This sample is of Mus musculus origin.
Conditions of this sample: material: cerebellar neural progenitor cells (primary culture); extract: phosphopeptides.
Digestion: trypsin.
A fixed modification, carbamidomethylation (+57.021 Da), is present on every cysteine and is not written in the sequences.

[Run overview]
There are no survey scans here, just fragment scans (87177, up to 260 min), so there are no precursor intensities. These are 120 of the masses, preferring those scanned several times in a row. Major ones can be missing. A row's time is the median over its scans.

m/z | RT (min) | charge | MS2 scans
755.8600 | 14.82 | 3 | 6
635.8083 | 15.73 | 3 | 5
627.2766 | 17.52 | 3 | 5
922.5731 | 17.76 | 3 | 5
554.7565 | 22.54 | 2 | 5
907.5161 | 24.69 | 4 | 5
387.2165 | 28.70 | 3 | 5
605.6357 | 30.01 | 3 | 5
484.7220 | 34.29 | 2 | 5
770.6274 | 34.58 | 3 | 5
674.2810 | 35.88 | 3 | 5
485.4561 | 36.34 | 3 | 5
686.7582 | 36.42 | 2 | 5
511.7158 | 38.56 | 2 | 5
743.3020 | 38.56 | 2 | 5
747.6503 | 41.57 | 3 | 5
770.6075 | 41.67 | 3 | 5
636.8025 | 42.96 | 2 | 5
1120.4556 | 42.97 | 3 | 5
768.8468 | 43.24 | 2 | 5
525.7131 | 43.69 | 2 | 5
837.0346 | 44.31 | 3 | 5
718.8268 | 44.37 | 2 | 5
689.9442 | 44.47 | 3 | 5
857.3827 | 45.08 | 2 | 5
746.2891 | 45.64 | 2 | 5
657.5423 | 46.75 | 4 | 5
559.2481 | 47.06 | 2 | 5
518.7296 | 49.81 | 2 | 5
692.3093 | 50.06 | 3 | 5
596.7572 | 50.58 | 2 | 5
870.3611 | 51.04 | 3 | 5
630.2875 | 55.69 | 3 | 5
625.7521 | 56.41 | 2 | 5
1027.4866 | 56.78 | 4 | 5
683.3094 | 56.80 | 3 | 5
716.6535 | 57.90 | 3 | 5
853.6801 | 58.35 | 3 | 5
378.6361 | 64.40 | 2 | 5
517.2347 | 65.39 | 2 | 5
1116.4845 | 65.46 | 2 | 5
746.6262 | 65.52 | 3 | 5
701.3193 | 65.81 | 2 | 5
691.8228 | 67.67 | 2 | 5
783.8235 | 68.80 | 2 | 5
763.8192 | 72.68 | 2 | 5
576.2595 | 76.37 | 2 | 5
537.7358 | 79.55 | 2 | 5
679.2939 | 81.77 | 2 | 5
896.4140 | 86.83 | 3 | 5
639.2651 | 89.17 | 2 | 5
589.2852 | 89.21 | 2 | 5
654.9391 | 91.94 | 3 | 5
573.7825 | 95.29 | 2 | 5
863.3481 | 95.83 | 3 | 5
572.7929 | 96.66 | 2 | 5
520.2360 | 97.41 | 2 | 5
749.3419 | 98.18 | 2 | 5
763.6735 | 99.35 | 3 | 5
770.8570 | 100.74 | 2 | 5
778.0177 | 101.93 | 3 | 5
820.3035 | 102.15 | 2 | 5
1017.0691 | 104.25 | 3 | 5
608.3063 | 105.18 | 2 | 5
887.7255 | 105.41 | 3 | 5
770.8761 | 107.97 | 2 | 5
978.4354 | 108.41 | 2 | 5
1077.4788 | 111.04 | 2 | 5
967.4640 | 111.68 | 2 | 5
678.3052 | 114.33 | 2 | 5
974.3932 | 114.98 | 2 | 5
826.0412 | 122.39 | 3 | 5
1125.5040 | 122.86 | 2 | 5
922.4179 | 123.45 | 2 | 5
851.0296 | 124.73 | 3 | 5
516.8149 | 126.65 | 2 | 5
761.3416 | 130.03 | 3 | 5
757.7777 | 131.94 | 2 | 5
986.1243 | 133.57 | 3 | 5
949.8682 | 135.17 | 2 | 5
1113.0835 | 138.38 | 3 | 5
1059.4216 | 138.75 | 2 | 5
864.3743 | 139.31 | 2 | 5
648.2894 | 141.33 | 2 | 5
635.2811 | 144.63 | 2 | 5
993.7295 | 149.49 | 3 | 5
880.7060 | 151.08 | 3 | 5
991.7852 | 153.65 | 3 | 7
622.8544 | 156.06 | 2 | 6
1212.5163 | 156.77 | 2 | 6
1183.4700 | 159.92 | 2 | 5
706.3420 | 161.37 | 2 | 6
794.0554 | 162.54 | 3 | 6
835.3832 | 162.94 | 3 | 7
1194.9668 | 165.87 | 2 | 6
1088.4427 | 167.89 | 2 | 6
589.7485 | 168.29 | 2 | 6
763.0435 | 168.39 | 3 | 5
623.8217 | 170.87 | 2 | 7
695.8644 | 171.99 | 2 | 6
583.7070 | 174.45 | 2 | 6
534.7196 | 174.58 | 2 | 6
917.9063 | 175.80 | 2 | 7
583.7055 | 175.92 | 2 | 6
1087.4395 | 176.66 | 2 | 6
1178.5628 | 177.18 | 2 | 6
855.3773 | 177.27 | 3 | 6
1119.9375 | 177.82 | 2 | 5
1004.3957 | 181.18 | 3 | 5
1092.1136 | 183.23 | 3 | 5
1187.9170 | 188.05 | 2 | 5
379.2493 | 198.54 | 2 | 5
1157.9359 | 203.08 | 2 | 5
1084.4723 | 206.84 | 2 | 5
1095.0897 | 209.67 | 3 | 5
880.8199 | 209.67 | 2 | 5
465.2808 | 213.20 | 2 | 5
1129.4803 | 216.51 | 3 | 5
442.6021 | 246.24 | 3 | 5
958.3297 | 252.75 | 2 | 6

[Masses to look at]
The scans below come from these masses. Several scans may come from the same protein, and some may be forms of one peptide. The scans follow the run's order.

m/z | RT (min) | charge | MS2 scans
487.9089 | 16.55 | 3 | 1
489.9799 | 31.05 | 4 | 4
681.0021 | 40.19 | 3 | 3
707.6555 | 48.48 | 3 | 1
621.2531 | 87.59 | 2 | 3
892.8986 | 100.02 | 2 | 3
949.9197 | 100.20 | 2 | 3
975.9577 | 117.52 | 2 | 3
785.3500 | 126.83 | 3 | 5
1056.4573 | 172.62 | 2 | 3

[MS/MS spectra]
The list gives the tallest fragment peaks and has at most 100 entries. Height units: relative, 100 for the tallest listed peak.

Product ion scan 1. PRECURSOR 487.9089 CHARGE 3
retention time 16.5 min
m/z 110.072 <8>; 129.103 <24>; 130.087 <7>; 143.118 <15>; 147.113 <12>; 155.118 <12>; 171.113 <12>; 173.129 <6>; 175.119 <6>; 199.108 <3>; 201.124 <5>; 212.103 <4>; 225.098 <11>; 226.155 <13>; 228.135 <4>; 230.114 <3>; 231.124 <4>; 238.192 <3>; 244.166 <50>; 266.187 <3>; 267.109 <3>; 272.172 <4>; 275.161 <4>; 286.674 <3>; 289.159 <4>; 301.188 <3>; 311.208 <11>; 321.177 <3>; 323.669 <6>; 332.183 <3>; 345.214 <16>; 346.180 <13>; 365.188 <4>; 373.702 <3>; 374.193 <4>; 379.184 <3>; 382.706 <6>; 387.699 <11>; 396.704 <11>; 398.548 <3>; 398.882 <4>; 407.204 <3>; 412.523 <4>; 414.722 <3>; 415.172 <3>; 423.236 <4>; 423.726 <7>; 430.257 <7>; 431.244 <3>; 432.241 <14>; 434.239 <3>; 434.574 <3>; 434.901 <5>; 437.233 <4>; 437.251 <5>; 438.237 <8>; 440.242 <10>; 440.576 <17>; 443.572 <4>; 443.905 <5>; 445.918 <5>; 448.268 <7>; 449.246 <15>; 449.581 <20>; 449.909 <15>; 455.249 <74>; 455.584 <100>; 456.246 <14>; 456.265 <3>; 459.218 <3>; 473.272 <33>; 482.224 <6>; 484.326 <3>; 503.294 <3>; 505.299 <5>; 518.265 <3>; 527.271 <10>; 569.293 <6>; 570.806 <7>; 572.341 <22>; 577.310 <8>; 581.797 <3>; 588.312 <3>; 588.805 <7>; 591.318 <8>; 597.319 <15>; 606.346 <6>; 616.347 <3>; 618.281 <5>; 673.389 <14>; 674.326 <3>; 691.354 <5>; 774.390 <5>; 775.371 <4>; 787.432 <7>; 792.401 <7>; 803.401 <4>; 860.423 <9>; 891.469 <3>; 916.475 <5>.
Candidate peptides: {"S[Phospho]IKHENTVQTPK": "99%"}
Peaks accounted for: y1 (147.11), y2 (244.17), y3 (345.21), y4 (473.27), y5 (572.34), y5++ (286.67), y6 (673.39), y7 (787.43), y8 (916.48), y9++ (527.27), y10++ (591.32), y11+++ (432.24), y1-H2O (129.10), y1-NH3 (130.09), y2-H2O (226.16), y4-NH3 (456.25), y4-H2O++ (228.14), y9-H2O++ (518.27), b3-H3PO4 (311.21), b4-H3PO4 (448.27), b5-H3PO4 (577.31), b5-H3PO4++ (289.16), b6-H3PO4 (691.35), b6-H3PO4++ (346.18), b7-H3PO4 (792.40), b7-H3PO4++ (396.70), b8-H3PO4 (891.47), precursor-H3PO4+++ (455.25), imm H (110.07), precursor-H3PO4+++ 13C (455.58)

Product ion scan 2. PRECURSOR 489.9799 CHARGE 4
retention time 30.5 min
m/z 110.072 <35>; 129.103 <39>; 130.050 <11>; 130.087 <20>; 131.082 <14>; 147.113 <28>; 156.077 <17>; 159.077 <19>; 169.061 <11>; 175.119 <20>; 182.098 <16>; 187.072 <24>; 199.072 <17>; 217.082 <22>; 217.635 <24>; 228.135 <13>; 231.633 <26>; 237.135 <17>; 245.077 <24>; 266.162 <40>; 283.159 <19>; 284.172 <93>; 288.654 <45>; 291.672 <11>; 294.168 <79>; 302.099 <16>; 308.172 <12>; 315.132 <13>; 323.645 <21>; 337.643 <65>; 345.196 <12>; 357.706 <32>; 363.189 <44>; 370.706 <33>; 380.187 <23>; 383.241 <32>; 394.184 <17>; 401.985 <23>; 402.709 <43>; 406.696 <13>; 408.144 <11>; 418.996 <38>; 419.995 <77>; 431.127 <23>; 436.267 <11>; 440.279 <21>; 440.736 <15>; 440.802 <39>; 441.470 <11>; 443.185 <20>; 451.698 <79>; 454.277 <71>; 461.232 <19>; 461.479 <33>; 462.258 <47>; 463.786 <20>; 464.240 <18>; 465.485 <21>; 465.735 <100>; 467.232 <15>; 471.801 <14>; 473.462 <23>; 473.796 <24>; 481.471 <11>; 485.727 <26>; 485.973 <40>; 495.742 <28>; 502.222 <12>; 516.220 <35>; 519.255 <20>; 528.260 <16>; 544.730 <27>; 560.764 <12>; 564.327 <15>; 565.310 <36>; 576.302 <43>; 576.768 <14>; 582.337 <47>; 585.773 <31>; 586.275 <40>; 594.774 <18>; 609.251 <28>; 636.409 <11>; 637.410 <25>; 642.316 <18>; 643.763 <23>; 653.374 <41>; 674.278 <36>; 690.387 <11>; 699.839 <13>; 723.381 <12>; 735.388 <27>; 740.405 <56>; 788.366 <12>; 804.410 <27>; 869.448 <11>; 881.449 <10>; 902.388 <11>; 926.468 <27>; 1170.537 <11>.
Candidate peptides: {"RHS[Phospho]VNLDEGESAQAVHK": "99%"}
Peaks accounted for: y1 (147.11), y2 (284.17), y3 (383.24), y4 (454.28), y5 (582.34), y5++ (291.67), y6 (653.37), y7 (740.41), y7++ (370.71), y8 (869.45), y9 (926.47), y10++ (528.26), y11 (1170.54), y11++ (585.77), y12++ (642.32), b2 (294.17), b5 (674.28), b5++ (337.64), b6++ (394.18), b7 (902.39), b7++ (451.70), b8++ (516.22), b9++ (544.73), b10++ (609.25), y1-H2O (129.10), y1-NH3 (130.09), y2-H2O (266.16), y4-H2O (436.27), y5-NH3 (565.31), y5-NH3++ (283.16), y7-NH3 (723.38), y10-H2O++ (519.26), y11-H2O++ (576.77), b3-H3PO4 (363.19), b3-H3PO4++ (182.10), b4-H3PO4 (462.26), b4-H3PO4++ (231.63), b5-H3PO4 (576.30), b5-H3PO4++ (288.65), b6-H3PO4++ (345.20), b7-H3PO4 (804.41), b7-H3PO4++ (402.71), b7-NH3++ (443.19), b8-H3PO4++ (467.23), b9-H3PO4++ (495.74), b11-H2O++ (643.76), precursor-H3PO4++++ (465.49), precursor-NH3++++ (485.73), int. SA-CO (131.08), int. SA (159.08), int. EG-H2O (169.06), int. EG (187.07), int. ES-H2O (199.07), int. ES (217.08), int. NL (228.14), int. VH (237.14), int. DE (245.08), int. DEG (302.10), int. AVH (308.17), imm H (110.07), precursor-NH3++++ 13C (485.97), y11++ 13C (586.28)

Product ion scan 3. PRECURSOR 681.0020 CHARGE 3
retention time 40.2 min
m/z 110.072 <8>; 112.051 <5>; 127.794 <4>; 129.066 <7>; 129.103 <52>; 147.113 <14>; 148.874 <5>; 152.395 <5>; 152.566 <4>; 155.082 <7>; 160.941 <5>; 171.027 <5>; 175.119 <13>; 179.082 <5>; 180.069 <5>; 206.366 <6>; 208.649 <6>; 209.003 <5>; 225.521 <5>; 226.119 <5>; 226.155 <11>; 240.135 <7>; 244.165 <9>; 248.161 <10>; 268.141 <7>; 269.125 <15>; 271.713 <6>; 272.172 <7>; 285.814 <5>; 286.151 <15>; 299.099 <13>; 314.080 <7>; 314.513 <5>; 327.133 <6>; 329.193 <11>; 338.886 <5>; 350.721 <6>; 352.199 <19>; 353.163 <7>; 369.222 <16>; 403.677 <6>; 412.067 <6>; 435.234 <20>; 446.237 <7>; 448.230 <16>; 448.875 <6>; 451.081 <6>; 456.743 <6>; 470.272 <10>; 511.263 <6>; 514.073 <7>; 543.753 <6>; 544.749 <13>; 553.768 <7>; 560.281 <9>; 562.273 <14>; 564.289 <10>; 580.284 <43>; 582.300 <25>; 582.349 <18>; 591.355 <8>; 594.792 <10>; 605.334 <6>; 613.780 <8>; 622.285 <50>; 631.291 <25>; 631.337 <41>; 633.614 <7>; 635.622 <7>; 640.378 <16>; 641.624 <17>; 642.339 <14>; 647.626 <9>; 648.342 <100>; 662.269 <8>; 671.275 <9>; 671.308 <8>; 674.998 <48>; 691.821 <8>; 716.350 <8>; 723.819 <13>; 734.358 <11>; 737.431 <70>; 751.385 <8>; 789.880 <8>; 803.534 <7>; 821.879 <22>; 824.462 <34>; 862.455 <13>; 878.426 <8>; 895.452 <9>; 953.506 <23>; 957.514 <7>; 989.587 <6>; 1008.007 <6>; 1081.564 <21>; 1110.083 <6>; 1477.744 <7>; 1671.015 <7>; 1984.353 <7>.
Candidate peptides: {"ERPQS[Phospho]PGKQESPGITPPR": "99%"}
Peaks accounted for: y1 (175.12), y2 (272.17), y3 (369.22), y4 (470.27), y6 (640.38), y7 (737.43), y8 (824.46), y9 (953.51), y10 (1081.56), y11++ (605.33), y16++ (878.43), b2 (286.15), b4 (511.26), b9++ (544.75), y3-NH3 (352.20), b2-H2O (268.14), b2-NH3 (269.13), b5-H3PO4 (580.28), b7-H3PO4 (734.36), b8-H3PO4 (862.46), b10-H3PO4++ (560.28), precursor-H3PO4+++ (648.34), precursor-H2O+++ (675.00), int. PG (155.08), int. PQ (226.12)

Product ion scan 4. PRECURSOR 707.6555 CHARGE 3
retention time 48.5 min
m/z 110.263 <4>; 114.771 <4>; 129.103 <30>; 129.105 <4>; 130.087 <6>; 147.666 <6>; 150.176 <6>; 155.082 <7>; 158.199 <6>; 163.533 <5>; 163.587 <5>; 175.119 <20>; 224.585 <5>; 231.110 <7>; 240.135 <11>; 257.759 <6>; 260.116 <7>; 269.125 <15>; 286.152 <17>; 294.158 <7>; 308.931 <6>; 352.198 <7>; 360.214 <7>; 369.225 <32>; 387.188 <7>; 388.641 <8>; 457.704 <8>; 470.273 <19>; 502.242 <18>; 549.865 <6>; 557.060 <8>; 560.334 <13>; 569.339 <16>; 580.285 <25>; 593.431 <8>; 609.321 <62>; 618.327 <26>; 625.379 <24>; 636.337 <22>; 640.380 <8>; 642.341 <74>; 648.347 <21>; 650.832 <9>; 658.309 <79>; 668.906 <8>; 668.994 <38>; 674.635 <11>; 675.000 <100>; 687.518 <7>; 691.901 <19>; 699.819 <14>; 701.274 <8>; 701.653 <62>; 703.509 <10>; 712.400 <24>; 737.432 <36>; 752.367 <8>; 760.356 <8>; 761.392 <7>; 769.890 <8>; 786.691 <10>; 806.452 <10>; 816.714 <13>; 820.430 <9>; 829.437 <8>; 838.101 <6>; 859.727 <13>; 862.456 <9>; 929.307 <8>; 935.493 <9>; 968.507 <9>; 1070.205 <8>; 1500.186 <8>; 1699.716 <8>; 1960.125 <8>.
Relative to scan 3, the neutral mass is about 79.96 Da heavier. Recurring here: scan 3's b2, y1, y3, y4, y6 and y7.
Candidate peptides: {"ERPQS[Phospho]PGKQES[Phospho]PGITPPR": "99%"}
Peaks accounted for: y1 (175.12), y3 (369.23), y4 (470.27), y6 (640.38), y7 (737.43), b2 (286.15), y3-NH3 (352.20), y7-H2O++ (360.21), y8-H3PO4 (806.45), y9-H3PO4 (935.49), b2-NH3 (269.13), b5-H3PO4 (580.29), b8-H3PO4 (862.46), precursor-H3PO4+++ (675.00), precursor-H2O+++ (701.65)

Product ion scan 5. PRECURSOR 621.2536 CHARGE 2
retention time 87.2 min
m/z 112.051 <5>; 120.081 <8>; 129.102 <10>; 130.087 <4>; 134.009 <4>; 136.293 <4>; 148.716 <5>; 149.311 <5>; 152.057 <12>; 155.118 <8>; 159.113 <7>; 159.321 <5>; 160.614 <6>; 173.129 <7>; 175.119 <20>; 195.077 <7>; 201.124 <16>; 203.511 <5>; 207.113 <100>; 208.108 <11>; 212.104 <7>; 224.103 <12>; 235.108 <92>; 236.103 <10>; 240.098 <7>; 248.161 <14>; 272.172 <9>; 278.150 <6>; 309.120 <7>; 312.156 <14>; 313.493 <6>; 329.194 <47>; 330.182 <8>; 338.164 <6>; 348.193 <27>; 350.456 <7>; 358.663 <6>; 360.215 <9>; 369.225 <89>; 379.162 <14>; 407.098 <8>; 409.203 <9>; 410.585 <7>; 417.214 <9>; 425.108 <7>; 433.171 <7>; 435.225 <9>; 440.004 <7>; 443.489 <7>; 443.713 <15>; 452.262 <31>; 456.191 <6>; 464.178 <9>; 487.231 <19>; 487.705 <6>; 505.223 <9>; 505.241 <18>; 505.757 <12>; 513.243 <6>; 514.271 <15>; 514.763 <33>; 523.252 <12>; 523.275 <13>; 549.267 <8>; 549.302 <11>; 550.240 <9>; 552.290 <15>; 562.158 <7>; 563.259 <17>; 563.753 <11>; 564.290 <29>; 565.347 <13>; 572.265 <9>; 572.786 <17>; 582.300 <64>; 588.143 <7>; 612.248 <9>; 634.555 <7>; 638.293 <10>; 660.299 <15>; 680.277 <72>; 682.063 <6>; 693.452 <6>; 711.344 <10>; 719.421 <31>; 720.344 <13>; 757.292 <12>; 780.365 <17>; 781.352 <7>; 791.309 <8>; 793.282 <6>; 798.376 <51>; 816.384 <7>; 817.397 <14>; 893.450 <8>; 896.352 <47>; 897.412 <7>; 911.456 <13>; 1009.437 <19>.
Compared with scan 3, the neutral mass is about 799.49 Da lighter. The peaks in common include scan 3's y1, y2 and y3.
Candidate peptides: {"QES[Phospho]PGIT[Phospho]PPR": "99%"}
Peaks accounted for: y1 (175.12), y2 (272.17), y3 (369.23), y4 (550.24), y6 (720.34), y7 (817.40), y7++ (409.20), b3 (425.11), y4-H3PO4 (452.26), y5-H3PO4 (565.35), y7-H3PO4 (719.42), y7-H3PO4++ (360.22), y8-H3PO4++ (443.71), b2-H2O (240.10), b3-H2O (407.10), b5-NH3 (562.16), precursor-H3PO4++ (572.27), precursor-H2O++ (612.25)

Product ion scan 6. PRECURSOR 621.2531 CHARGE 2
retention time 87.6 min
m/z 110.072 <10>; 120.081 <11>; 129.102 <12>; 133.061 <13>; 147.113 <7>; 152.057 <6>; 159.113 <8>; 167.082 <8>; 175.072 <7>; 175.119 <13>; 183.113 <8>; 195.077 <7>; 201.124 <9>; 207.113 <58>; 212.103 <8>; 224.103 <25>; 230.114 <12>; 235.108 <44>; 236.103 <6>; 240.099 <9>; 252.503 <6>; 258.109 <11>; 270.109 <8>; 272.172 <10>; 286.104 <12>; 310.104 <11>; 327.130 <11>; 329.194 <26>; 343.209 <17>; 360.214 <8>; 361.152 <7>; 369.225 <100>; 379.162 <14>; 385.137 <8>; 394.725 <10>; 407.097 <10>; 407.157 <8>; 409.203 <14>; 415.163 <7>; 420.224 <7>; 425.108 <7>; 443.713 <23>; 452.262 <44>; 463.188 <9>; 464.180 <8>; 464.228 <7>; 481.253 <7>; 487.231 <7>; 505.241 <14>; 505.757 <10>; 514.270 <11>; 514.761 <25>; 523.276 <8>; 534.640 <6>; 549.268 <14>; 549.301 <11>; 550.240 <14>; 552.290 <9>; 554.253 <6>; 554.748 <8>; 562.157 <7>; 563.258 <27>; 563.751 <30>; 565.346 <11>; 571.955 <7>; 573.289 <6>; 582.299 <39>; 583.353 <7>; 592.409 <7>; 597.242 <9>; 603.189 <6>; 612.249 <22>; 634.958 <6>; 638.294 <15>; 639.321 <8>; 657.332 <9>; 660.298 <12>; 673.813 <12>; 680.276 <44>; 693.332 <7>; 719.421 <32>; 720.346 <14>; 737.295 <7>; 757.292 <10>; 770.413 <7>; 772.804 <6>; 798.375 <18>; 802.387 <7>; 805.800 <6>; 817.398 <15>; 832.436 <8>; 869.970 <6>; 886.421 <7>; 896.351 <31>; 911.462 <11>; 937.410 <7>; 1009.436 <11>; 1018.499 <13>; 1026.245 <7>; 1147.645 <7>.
The same precursor as scan 5 and at about the same time. The peaks in common include scan 5's b3, y1, y2, y3, y4, y6, y7 and y7++.
Candidate peptides: {"QES[Phospho]PGIT[Phospho]PPR": "99%"}
Peaks accounted for: y1 (175.12), y2 (272.17), y3 (369.23), y4 (550.24), y6 (720.35), y7 (817.40), y7++ (409.20), b2 (258.11), b3 (425.11), y4-H3PO4 (452.26), y5-H3PO4 (565.35), y7-H3PO4 (719.42), y7-H3PO4++ (360.21), y8-H3PO4 (886.42), y8-H3PO4++ (443.71), b2-H2O (240.10), b3-H3PO4 (327.13), b3-H2O (407.10), b5-NH3 (562.16), a2 (230.11), precursor-H2O++ (612.25)

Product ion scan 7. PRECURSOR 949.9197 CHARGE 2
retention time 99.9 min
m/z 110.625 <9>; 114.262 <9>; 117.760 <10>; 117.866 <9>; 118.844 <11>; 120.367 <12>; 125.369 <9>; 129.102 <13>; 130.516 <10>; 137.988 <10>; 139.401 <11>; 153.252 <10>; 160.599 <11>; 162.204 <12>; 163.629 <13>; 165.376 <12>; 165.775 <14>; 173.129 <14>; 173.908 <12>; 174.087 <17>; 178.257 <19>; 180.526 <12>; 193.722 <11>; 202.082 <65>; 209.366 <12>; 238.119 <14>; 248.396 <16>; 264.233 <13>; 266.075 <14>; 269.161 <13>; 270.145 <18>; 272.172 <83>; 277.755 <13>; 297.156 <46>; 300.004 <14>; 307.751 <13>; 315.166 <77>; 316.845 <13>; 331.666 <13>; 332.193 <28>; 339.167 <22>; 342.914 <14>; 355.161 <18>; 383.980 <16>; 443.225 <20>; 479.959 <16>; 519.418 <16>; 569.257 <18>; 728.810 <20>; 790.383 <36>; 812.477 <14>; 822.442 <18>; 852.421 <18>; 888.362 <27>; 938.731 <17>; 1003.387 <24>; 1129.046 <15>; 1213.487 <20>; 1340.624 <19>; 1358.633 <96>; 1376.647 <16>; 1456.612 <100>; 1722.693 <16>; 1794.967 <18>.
Candidate peptides: {"NSLQPEQVDSFQSS[Phospho]PR": "85%"}
Peaks accounted for: y2 (272.17), y7 (888.36), y8 (1003.39), y12 (1456.61), y12++ (728.81), b2 (202.08), b3 (315.17), b4 (443.23), y7-H3PO4 (790.38), y10-NH3 (1213.49), y12-H3PO4 (1358.63), b3-H2O (297.16), a2 (174.09), int. QPE (355.16), int. PEQVD (569.26)

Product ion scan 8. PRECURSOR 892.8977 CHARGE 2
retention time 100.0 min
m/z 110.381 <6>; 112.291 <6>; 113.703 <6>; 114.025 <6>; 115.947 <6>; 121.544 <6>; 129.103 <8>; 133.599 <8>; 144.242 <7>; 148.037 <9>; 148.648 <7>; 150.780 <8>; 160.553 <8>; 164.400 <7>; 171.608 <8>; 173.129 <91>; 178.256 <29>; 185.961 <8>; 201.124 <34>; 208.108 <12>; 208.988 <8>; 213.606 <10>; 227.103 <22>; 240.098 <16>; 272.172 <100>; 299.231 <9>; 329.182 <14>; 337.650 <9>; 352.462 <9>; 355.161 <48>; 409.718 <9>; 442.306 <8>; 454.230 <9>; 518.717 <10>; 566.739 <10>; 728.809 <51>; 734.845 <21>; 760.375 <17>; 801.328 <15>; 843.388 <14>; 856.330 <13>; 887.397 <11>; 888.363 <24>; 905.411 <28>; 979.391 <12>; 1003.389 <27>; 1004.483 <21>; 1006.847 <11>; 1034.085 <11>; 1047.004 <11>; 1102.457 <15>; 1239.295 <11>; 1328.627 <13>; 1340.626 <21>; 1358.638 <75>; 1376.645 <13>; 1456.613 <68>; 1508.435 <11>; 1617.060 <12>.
Compared with scan 7, the neutral mass is about 114.04 Da lighter. Recurring here: scan 7's y2, y7, y8, y12 and y12++. Shifted by that mass: that scan's b3 to 201.12 (b2 here), b4 to 329.18 (b3 here).
Candidate peptides: {"SLQPEQVDSFQSS[Phospho]PR": "90%", "SLQPEQVDSFQS[Phospho]SPR": "5%"}
The peaks do not settle the modification site.
Peaks accounted for, taking the likeliest candidate: y2 (272.17), y6 (801.33), y7 (888.36), y8 (1003.39), y9 (1102.46), y12 (1456.61), y12++ (728.81), b2 (201.12), b3 (329.18), y8-H3PO4 (905.41), y9-H3PO4 (1004.48), y12-H3PO4 (1358.64), a2 (173.13), int. PE (227.10), int. QPE (355.16), int. PEQV (454.23)

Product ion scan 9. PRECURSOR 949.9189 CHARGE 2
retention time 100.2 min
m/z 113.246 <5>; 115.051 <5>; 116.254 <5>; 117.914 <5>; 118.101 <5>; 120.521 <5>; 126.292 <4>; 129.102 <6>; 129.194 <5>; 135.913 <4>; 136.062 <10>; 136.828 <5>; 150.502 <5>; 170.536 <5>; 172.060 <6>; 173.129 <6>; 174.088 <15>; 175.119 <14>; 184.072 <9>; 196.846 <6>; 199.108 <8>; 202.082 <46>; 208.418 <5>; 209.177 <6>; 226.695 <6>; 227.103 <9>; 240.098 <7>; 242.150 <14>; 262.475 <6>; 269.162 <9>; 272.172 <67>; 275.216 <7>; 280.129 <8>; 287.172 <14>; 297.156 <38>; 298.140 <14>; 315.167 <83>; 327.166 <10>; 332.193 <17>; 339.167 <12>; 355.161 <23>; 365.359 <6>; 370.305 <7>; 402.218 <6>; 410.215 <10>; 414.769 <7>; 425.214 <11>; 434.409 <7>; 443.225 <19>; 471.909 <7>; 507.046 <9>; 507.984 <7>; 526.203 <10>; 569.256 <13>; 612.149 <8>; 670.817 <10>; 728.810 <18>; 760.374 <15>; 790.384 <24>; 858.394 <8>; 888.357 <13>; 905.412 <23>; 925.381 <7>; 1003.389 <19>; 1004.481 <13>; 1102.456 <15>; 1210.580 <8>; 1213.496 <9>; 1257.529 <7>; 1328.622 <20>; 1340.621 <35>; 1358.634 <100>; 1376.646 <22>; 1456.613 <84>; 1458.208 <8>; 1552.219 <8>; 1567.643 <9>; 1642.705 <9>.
Same precursor as scan 7 and at about the same time. Recurring here: that scan's b2, b3, b4, y2, y7, y8, y12 and y12++.
Candidate peptides: {"NSLQPEQVDSFQSS[Phospho]PR": "90%", "NSLQPEQVDSFQS[Phospho]SPR": "5%"}
The peaks do not settle the modification site.
Peaks accounted for, taking the likeliest candidate: y1 (175.12), y2 (272.17), y4 (526.20), y7 (888.36), y8 (1003.39), y9 (1102.46), y12 (1456.61), y12++ (728.81), b2 (202.08), b3 (315.17), b4 (443.23), y7-H3PO4 (790.38), y8-H3PO4 (905.41), y9-H3PO4 (1004.48), y10-NH3 (1213.50), y12-H3PO4 (1358.63), y13-NH3 (1567.64), b2-H2O (184.07), b3-H2O (297.16), b3-NH3 (298.14), b4-H2O (425.21), a2 (174.09), a3 (287.17), int. PE-CO (199.11), int. PE (227.10), int. LQ (242.15), int. QPE (355.16), int. PEQVD (569.26)

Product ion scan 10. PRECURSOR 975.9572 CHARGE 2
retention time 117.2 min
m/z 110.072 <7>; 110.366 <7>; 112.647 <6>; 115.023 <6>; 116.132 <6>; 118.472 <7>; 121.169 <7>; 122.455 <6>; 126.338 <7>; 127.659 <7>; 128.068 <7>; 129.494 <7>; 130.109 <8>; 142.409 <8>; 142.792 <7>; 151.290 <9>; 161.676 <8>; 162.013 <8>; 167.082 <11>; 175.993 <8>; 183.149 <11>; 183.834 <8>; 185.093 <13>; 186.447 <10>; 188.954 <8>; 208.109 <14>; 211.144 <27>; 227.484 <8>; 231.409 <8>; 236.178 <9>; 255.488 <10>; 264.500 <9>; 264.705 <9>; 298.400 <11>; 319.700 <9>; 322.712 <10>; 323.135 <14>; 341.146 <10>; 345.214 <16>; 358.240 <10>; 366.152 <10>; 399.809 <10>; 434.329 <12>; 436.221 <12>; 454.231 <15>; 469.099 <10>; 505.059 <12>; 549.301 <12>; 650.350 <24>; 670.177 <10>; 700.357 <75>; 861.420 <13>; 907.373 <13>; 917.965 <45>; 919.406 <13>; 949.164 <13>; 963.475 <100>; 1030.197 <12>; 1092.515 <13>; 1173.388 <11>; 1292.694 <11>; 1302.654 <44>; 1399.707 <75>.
Candidate peptides: {"LPSSS[Phospho]PPLEPTDTSVTSR": "50%", "LPS[Phospho]SSPPLEPTDTSVTSR": "25%", "LPSS[Phospho]SPPLEPTDTSVTSR": "15%"}
The peaks do not settle the modification site.
Peaks accounted for, taking the likeliest candidate: y5 (549.30), y6 (650.35), y9 (963.48), y10 (1092.52), y12 (1302.65), y13 (1399.71), y13++ (700.36), b2 (211.14), b5-H3PO4 (454.23), a2 (183.15), int. PS-H2O (167.08), int. PS (185.09)

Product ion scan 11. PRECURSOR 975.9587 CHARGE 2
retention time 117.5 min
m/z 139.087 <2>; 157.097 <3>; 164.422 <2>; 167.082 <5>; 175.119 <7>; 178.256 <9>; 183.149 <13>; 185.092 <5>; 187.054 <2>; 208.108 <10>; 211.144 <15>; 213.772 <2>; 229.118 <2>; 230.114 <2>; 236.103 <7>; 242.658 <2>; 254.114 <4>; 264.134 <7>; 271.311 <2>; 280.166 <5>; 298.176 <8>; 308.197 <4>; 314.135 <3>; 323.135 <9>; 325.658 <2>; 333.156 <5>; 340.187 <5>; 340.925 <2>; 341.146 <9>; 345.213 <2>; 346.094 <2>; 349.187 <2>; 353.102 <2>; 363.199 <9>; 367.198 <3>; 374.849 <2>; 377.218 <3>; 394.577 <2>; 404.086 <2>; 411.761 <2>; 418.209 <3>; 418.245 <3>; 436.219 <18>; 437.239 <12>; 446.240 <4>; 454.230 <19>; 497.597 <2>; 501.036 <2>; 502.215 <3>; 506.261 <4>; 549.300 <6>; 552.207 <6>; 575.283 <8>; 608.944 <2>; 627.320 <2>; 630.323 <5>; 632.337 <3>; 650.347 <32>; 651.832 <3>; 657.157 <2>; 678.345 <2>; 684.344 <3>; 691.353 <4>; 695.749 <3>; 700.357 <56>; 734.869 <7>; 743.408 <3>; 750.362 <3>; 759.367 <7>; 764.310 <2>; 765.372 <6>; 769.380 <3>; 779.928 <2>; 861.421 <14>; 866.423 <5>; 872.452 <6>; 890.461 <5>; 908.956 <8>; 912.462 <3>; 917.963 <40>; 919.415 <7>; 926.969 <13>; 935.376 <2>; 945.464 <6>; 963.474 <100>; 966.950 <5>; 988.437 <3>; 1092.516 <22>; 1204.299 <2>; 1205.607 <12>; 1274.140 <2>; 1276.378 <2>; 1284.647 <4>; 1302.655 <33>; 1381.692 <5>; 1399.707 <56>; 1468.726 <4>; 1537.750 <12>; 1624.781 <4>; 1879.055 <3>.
Candidate peptides: {"LPSSS[Phospho]PPLEPTDTSVTSR": "98%"}
Peaks accounted for: y1 (175.12), y3 (363.20), y5 (549.30), y6 (650.35), y7 (765.37), y8 (866.42), y9 (963.47), y10 (1092.52), y11 (1205.61), y12 (1302.66), y12++ (651.83), y13 (1399.71), y13++ (700.36), y17++ (919.42), b2 (211.14), b3 (298.18), b5 (552.21), b9 (988.44), y6-H2O (632.34), y9-H2O (945.46), y12-H2O (1284.65), y13-H2O (1381.69), y13-H2O++ (691.35), y14-H3PO4 (1468.73), y14-H3PO4++ (734.87), b3-H2O (280.17), b4-H2O (367.20), b5-H3PO4 (454.23), b9-H3PO4 (890.46), a2 (183.15), precursor-H3PO4++ (926.97), precursor-H2O++ (966.95), int. PS-CO (157.10), int. PS-H2O (167.08), int. PS (185.09), int. PPL (308.20), int. PTD (314.14), int. PLE (340.19), int. PPLE (437.24), int. PTDTS (502.22)

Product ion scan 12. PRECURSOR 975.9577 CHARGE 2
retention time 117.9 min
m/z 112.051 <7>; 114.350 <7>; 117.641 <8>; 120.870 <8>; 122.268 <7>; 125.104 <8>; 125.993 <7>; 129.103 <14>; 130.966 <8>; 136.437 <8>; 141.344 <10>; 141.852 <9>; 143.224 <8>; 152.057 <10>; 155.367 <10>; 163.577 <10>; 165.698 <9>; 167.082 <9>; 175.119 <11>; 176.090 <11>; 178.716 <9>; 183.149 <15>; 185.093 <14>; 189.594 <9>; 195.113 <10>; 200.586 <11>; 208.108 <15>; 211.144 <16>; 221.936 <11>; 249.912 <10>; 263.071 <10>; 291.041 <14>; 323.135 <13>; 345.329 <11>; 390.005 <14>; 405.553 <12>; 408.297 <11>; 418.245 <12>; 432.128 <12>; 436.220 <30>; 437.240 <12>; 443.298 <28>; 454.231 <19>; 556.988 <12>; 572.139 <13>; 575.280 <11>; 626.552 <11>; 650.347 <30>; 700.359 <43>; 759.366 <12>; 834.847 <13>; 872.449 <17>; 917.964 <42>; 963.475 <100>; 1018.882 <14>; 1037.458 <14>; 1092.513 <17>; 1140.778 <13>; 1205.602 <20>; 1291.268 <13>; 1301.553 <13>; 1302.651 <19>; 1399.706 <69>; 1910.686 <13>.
Candidate peptides: {"LPSSS[Phospho]PPLEPTDTSVTSR": "45%", "LPS[Phospho]SSPPLEPTDTSVTSR": "30%", "LPSS[Phospho]SPPLEPTDTSVTSR": "15%"}
The peaks do not settle the modification site.
Peaks accounted for, taking the likeliest candidate: y1 (175.12), y6 (650.35), y9 (963.48), y10 (1092.51), y11 (1205.60), y12 (1302.65), y13 (1399.71), y13++ (700.36), b2 (211.14), b12 (1301.55), b5-H3PO4 (454.23), a2 (183.15), int. PPLE (437.24)

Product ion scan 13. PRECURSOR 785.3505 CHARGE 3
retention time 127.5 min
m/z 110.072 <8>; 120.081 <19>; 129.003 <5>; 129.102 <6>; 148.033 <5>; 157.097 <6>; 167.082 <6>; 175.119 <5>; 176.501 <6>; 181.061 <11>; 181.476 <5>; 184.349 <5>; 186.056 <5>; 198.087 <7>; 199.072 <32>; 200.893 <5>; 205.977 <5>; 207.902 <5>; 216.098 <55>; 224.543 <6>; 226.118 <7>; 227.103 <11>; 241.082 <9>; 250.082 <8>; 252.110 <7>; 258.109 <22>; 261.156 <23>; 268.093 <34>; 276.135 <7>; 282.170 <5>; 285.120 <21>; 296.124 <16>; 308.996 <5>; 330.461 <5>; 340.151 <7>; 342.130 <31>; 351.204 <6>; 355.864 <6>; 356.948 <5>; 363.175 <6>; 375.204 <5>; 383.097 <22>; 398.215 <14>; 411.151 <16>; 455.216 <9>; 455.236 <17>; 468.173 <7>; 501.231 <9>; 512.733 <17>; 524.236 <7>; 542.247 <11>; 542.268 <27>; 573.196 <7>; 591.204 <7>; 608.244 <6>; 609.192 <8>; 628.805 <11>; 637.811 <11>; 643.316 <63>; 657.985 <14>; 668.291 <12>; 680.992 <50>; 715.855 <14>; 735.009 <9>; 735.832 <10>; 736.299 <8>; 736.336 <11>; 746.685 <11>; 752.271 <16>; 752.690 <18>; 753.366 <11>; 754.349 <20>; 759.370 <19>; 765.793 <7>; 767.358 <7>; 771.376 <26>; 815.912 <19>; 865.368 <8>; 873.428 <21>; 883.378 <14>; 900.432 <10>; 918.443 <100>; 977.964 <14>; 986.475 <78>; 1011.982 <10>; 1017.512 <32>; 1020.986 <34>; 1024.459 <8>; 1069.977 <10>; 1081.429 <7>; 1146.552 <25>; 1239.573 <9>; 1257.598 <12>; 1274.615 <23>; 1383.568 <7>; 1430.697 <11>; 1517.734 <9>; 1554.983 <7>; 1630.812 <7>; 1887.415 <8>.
Candidate peptides: {"SQS[Phospho]PEDLSGVQEVFQTSGHNK": "99%"}
Peaks accounted for: y2 (261.16), y3 (398.22), y4 (455.24), y5 (542.27), y6 (643.32), y7 (771.38), y8 (918.44), y9 (1017.51), y10 (1146.55), y11 (1274.62), y11++ (637.81), y13 (1430.70), y13++ (715.86), y14 (1517.73), y14++ (759.37), y15 (1630.81), y15++ (815.91), y16++ (873.43), y18++ (986.48), y18+++ (657.99), y19++ (1069.98), b2 (216.10), b3 (383.10), b5 (609.19), y1-H2O (129.10), y7-H2O (753.37), y7-NH3 (754.35), y8-H2O (900.43), y11-NH3 (1257.60), y11-H2O++ (628.81), y18-NH3++ (977.96), y19-H3PO4++ (1020.99), b2-H2O (198.09), b2-NH3 (199.07), b3-H3PO4 (285.12), b9-H3PO4 (883.38), precursor-H3PO4+++ (752.69), int. GV (157.10), int. PE (227.10), int. HN (252.11), int. QE (258.11), int. FQ (276.14), int. PED (342.13), int. VFQ (375.20), int. PEDL (455.22), int. PEDLS (542.25), imm H (110.07), imm F (120.08)

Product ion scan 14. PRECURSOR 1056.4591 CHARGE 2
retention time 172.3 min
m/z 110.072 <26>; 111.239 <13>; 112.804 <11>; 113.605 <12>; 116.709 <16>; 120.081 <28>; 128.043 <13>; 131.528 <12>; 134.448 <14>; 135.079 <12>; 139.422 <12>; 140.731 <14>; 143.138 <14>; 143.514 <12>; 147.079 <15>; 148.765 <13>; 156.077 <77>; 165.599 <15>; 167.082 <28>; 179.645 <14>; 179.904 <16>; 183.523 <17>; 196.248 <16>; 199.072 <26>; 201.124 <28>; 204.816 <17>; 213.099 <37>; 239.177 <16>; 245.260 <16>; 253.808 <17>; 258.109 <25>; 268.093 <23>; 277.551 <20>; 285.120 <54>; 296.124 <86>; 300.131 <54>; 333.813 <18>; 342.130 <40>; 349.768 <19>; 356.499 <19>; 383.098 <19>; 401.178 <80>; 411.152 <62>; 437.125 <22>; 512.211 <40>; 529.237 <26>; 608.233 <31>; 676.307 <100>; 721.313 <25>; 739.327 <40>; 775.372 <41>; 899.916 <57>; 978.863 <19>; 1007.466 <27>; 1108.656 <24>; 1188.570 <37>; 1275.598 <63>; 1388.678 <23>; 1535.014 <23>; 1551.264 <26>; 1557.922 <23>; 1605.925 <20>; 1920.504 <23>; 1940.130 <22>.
Relative to scan 13, this peptide measures about 242.13 Da lighter. Recurring here: that scan's b3. Moved by the same mass: scan 13's y7 to 529.24 (y5 here), y8 to 676.31 (y6 here), y9 to 775.37 (y7 here), y13 to 1188.57 (y11 here), y14 to 1275.60 (y12 here).
Candidate peptides: {"SQS[Phospho]PEDLSGVQEVFQTSGH": "90%"}
Peaks accounted for: y1 (156.08), y2 (213.10), y3 (300.13), y4 (401.18), y5 (529.24), y6 (676.31), y7 (775.37), y11 (1188.57), y12 (1275.60), y13 (1388.68), b3 (383.10), y5-NH3 (512.21), y17-H3PO4++ (899.92), b2-NH3 (199.07), b3-H3PO4 (285.12), b7-H3PO4 (739.33), precursor-H3PO4++ (1007.47), int. LS (201.12), int. QE (258.11), int. PED (342.13), imm H (110.07), imm F (120.08)

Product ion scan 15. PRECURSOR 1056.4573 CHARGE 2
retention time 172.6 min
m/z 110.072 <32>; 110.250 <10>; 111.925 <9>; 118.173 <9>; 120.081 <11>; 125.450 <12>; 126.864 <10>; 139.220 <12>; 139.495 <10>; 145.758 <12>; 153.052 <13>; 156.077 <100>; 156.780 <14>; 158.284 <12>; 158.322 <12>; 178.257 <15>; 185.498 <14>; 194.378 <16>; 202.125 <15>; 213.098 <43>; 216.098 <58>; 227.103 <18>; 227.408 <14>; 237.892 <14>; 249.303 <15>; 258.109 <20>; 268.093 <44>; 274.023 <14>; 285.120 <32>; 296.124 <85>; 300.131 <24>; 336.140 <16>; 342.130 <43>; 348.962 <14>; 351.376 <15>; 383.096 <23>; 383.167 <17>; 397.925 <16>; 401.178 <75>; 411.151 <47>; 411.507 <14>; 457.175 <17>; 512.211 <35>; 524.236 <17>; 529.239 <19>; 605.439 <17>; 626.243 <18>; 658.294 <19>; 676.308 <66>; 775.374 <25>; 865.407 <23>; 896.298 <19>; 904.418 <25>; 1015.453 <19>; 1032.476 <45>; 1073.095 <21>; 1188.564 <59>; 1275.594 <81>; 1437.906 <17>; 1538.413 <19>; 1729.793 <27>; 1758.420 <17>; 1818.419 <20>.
Same precursor as scan 14 and at about the same time. The peaks in common include scan 14's y2, y3, y4, y5, y6, y7, y11 and y12.
Candidate peptides: {"SQS[Phospho]PEDLSGVQEVFQTSGH": "90%"}
Peaks accounted for: y1 (156.08), y2 (213.10), y3 (300.13), y4 (401.18), y5 (529.24), y6 (676.31), y7 (775.37), y8 (904.42), y9 (1032.48), y11 (1188.56), y12 (1275.59), y16 (1729.79), y16++ (865.41), b2 (216.10), b3 (383.10), y4-H2O (383.17), y5-NH3 (512.21), y6-H2O (658.29), y9-NH3 (1015.45), b3-H3PO4 (285.12), b6-H3PO4 (626.24), int. PE (227.10), int. QE (258.11), int. PED (342.13), imm H (110.07), imm F (120.08)

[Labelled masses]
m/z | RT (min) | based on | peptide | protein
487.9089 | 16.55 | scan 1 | S[Phospho]IKHENTVQTPK | Mki67
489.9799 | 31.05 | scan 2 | RHS[Phospho]VNLDEGESAQAVHK | Mki67
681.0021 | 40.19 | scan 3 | ERPQS[Phospho]PGKQESPGITPPR | Mki67
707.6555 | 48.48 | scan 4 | ERPQS[Phospho]PGKQES[Phospho]PGITPPR | Mki67
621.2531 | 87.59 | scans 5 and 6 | QES[Phospho]PGIT[Phospho]PPR | Mki67
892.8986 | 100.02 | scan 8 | SLQPEQVDSFQSS[Phospho]PR (site uncertain) | Mki67
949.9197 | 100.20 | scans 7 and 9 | NSLQPEQVDSFQSS[Phospho]PR (site uncertain) | Mki67
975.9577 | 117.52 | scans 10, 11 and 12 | LPSSS[Phospho]PPLEPTDTSVTSR | Mki67
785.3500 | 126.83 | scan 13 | SQS[Phospho]PEDLSGVQEVFQTSGHNK | Mki67
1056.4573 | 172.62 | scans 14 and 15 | SQS[Phospho]PEDLSGVQEVFQTSGH | Mki67

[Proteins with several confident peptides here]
- Scans 1, 2, 3, 4, 5, 6, 7, 8, 9, 10, 11, 12, 13, 14 and 15: 9 peptides of Proliferation marker protein Ki-67 (Mki67, E9PVX6). These scans cover residues 335-351, 513-530, 774-785, 2390-2410, 2421-2438 and 2767-2782 of its 3177 residues.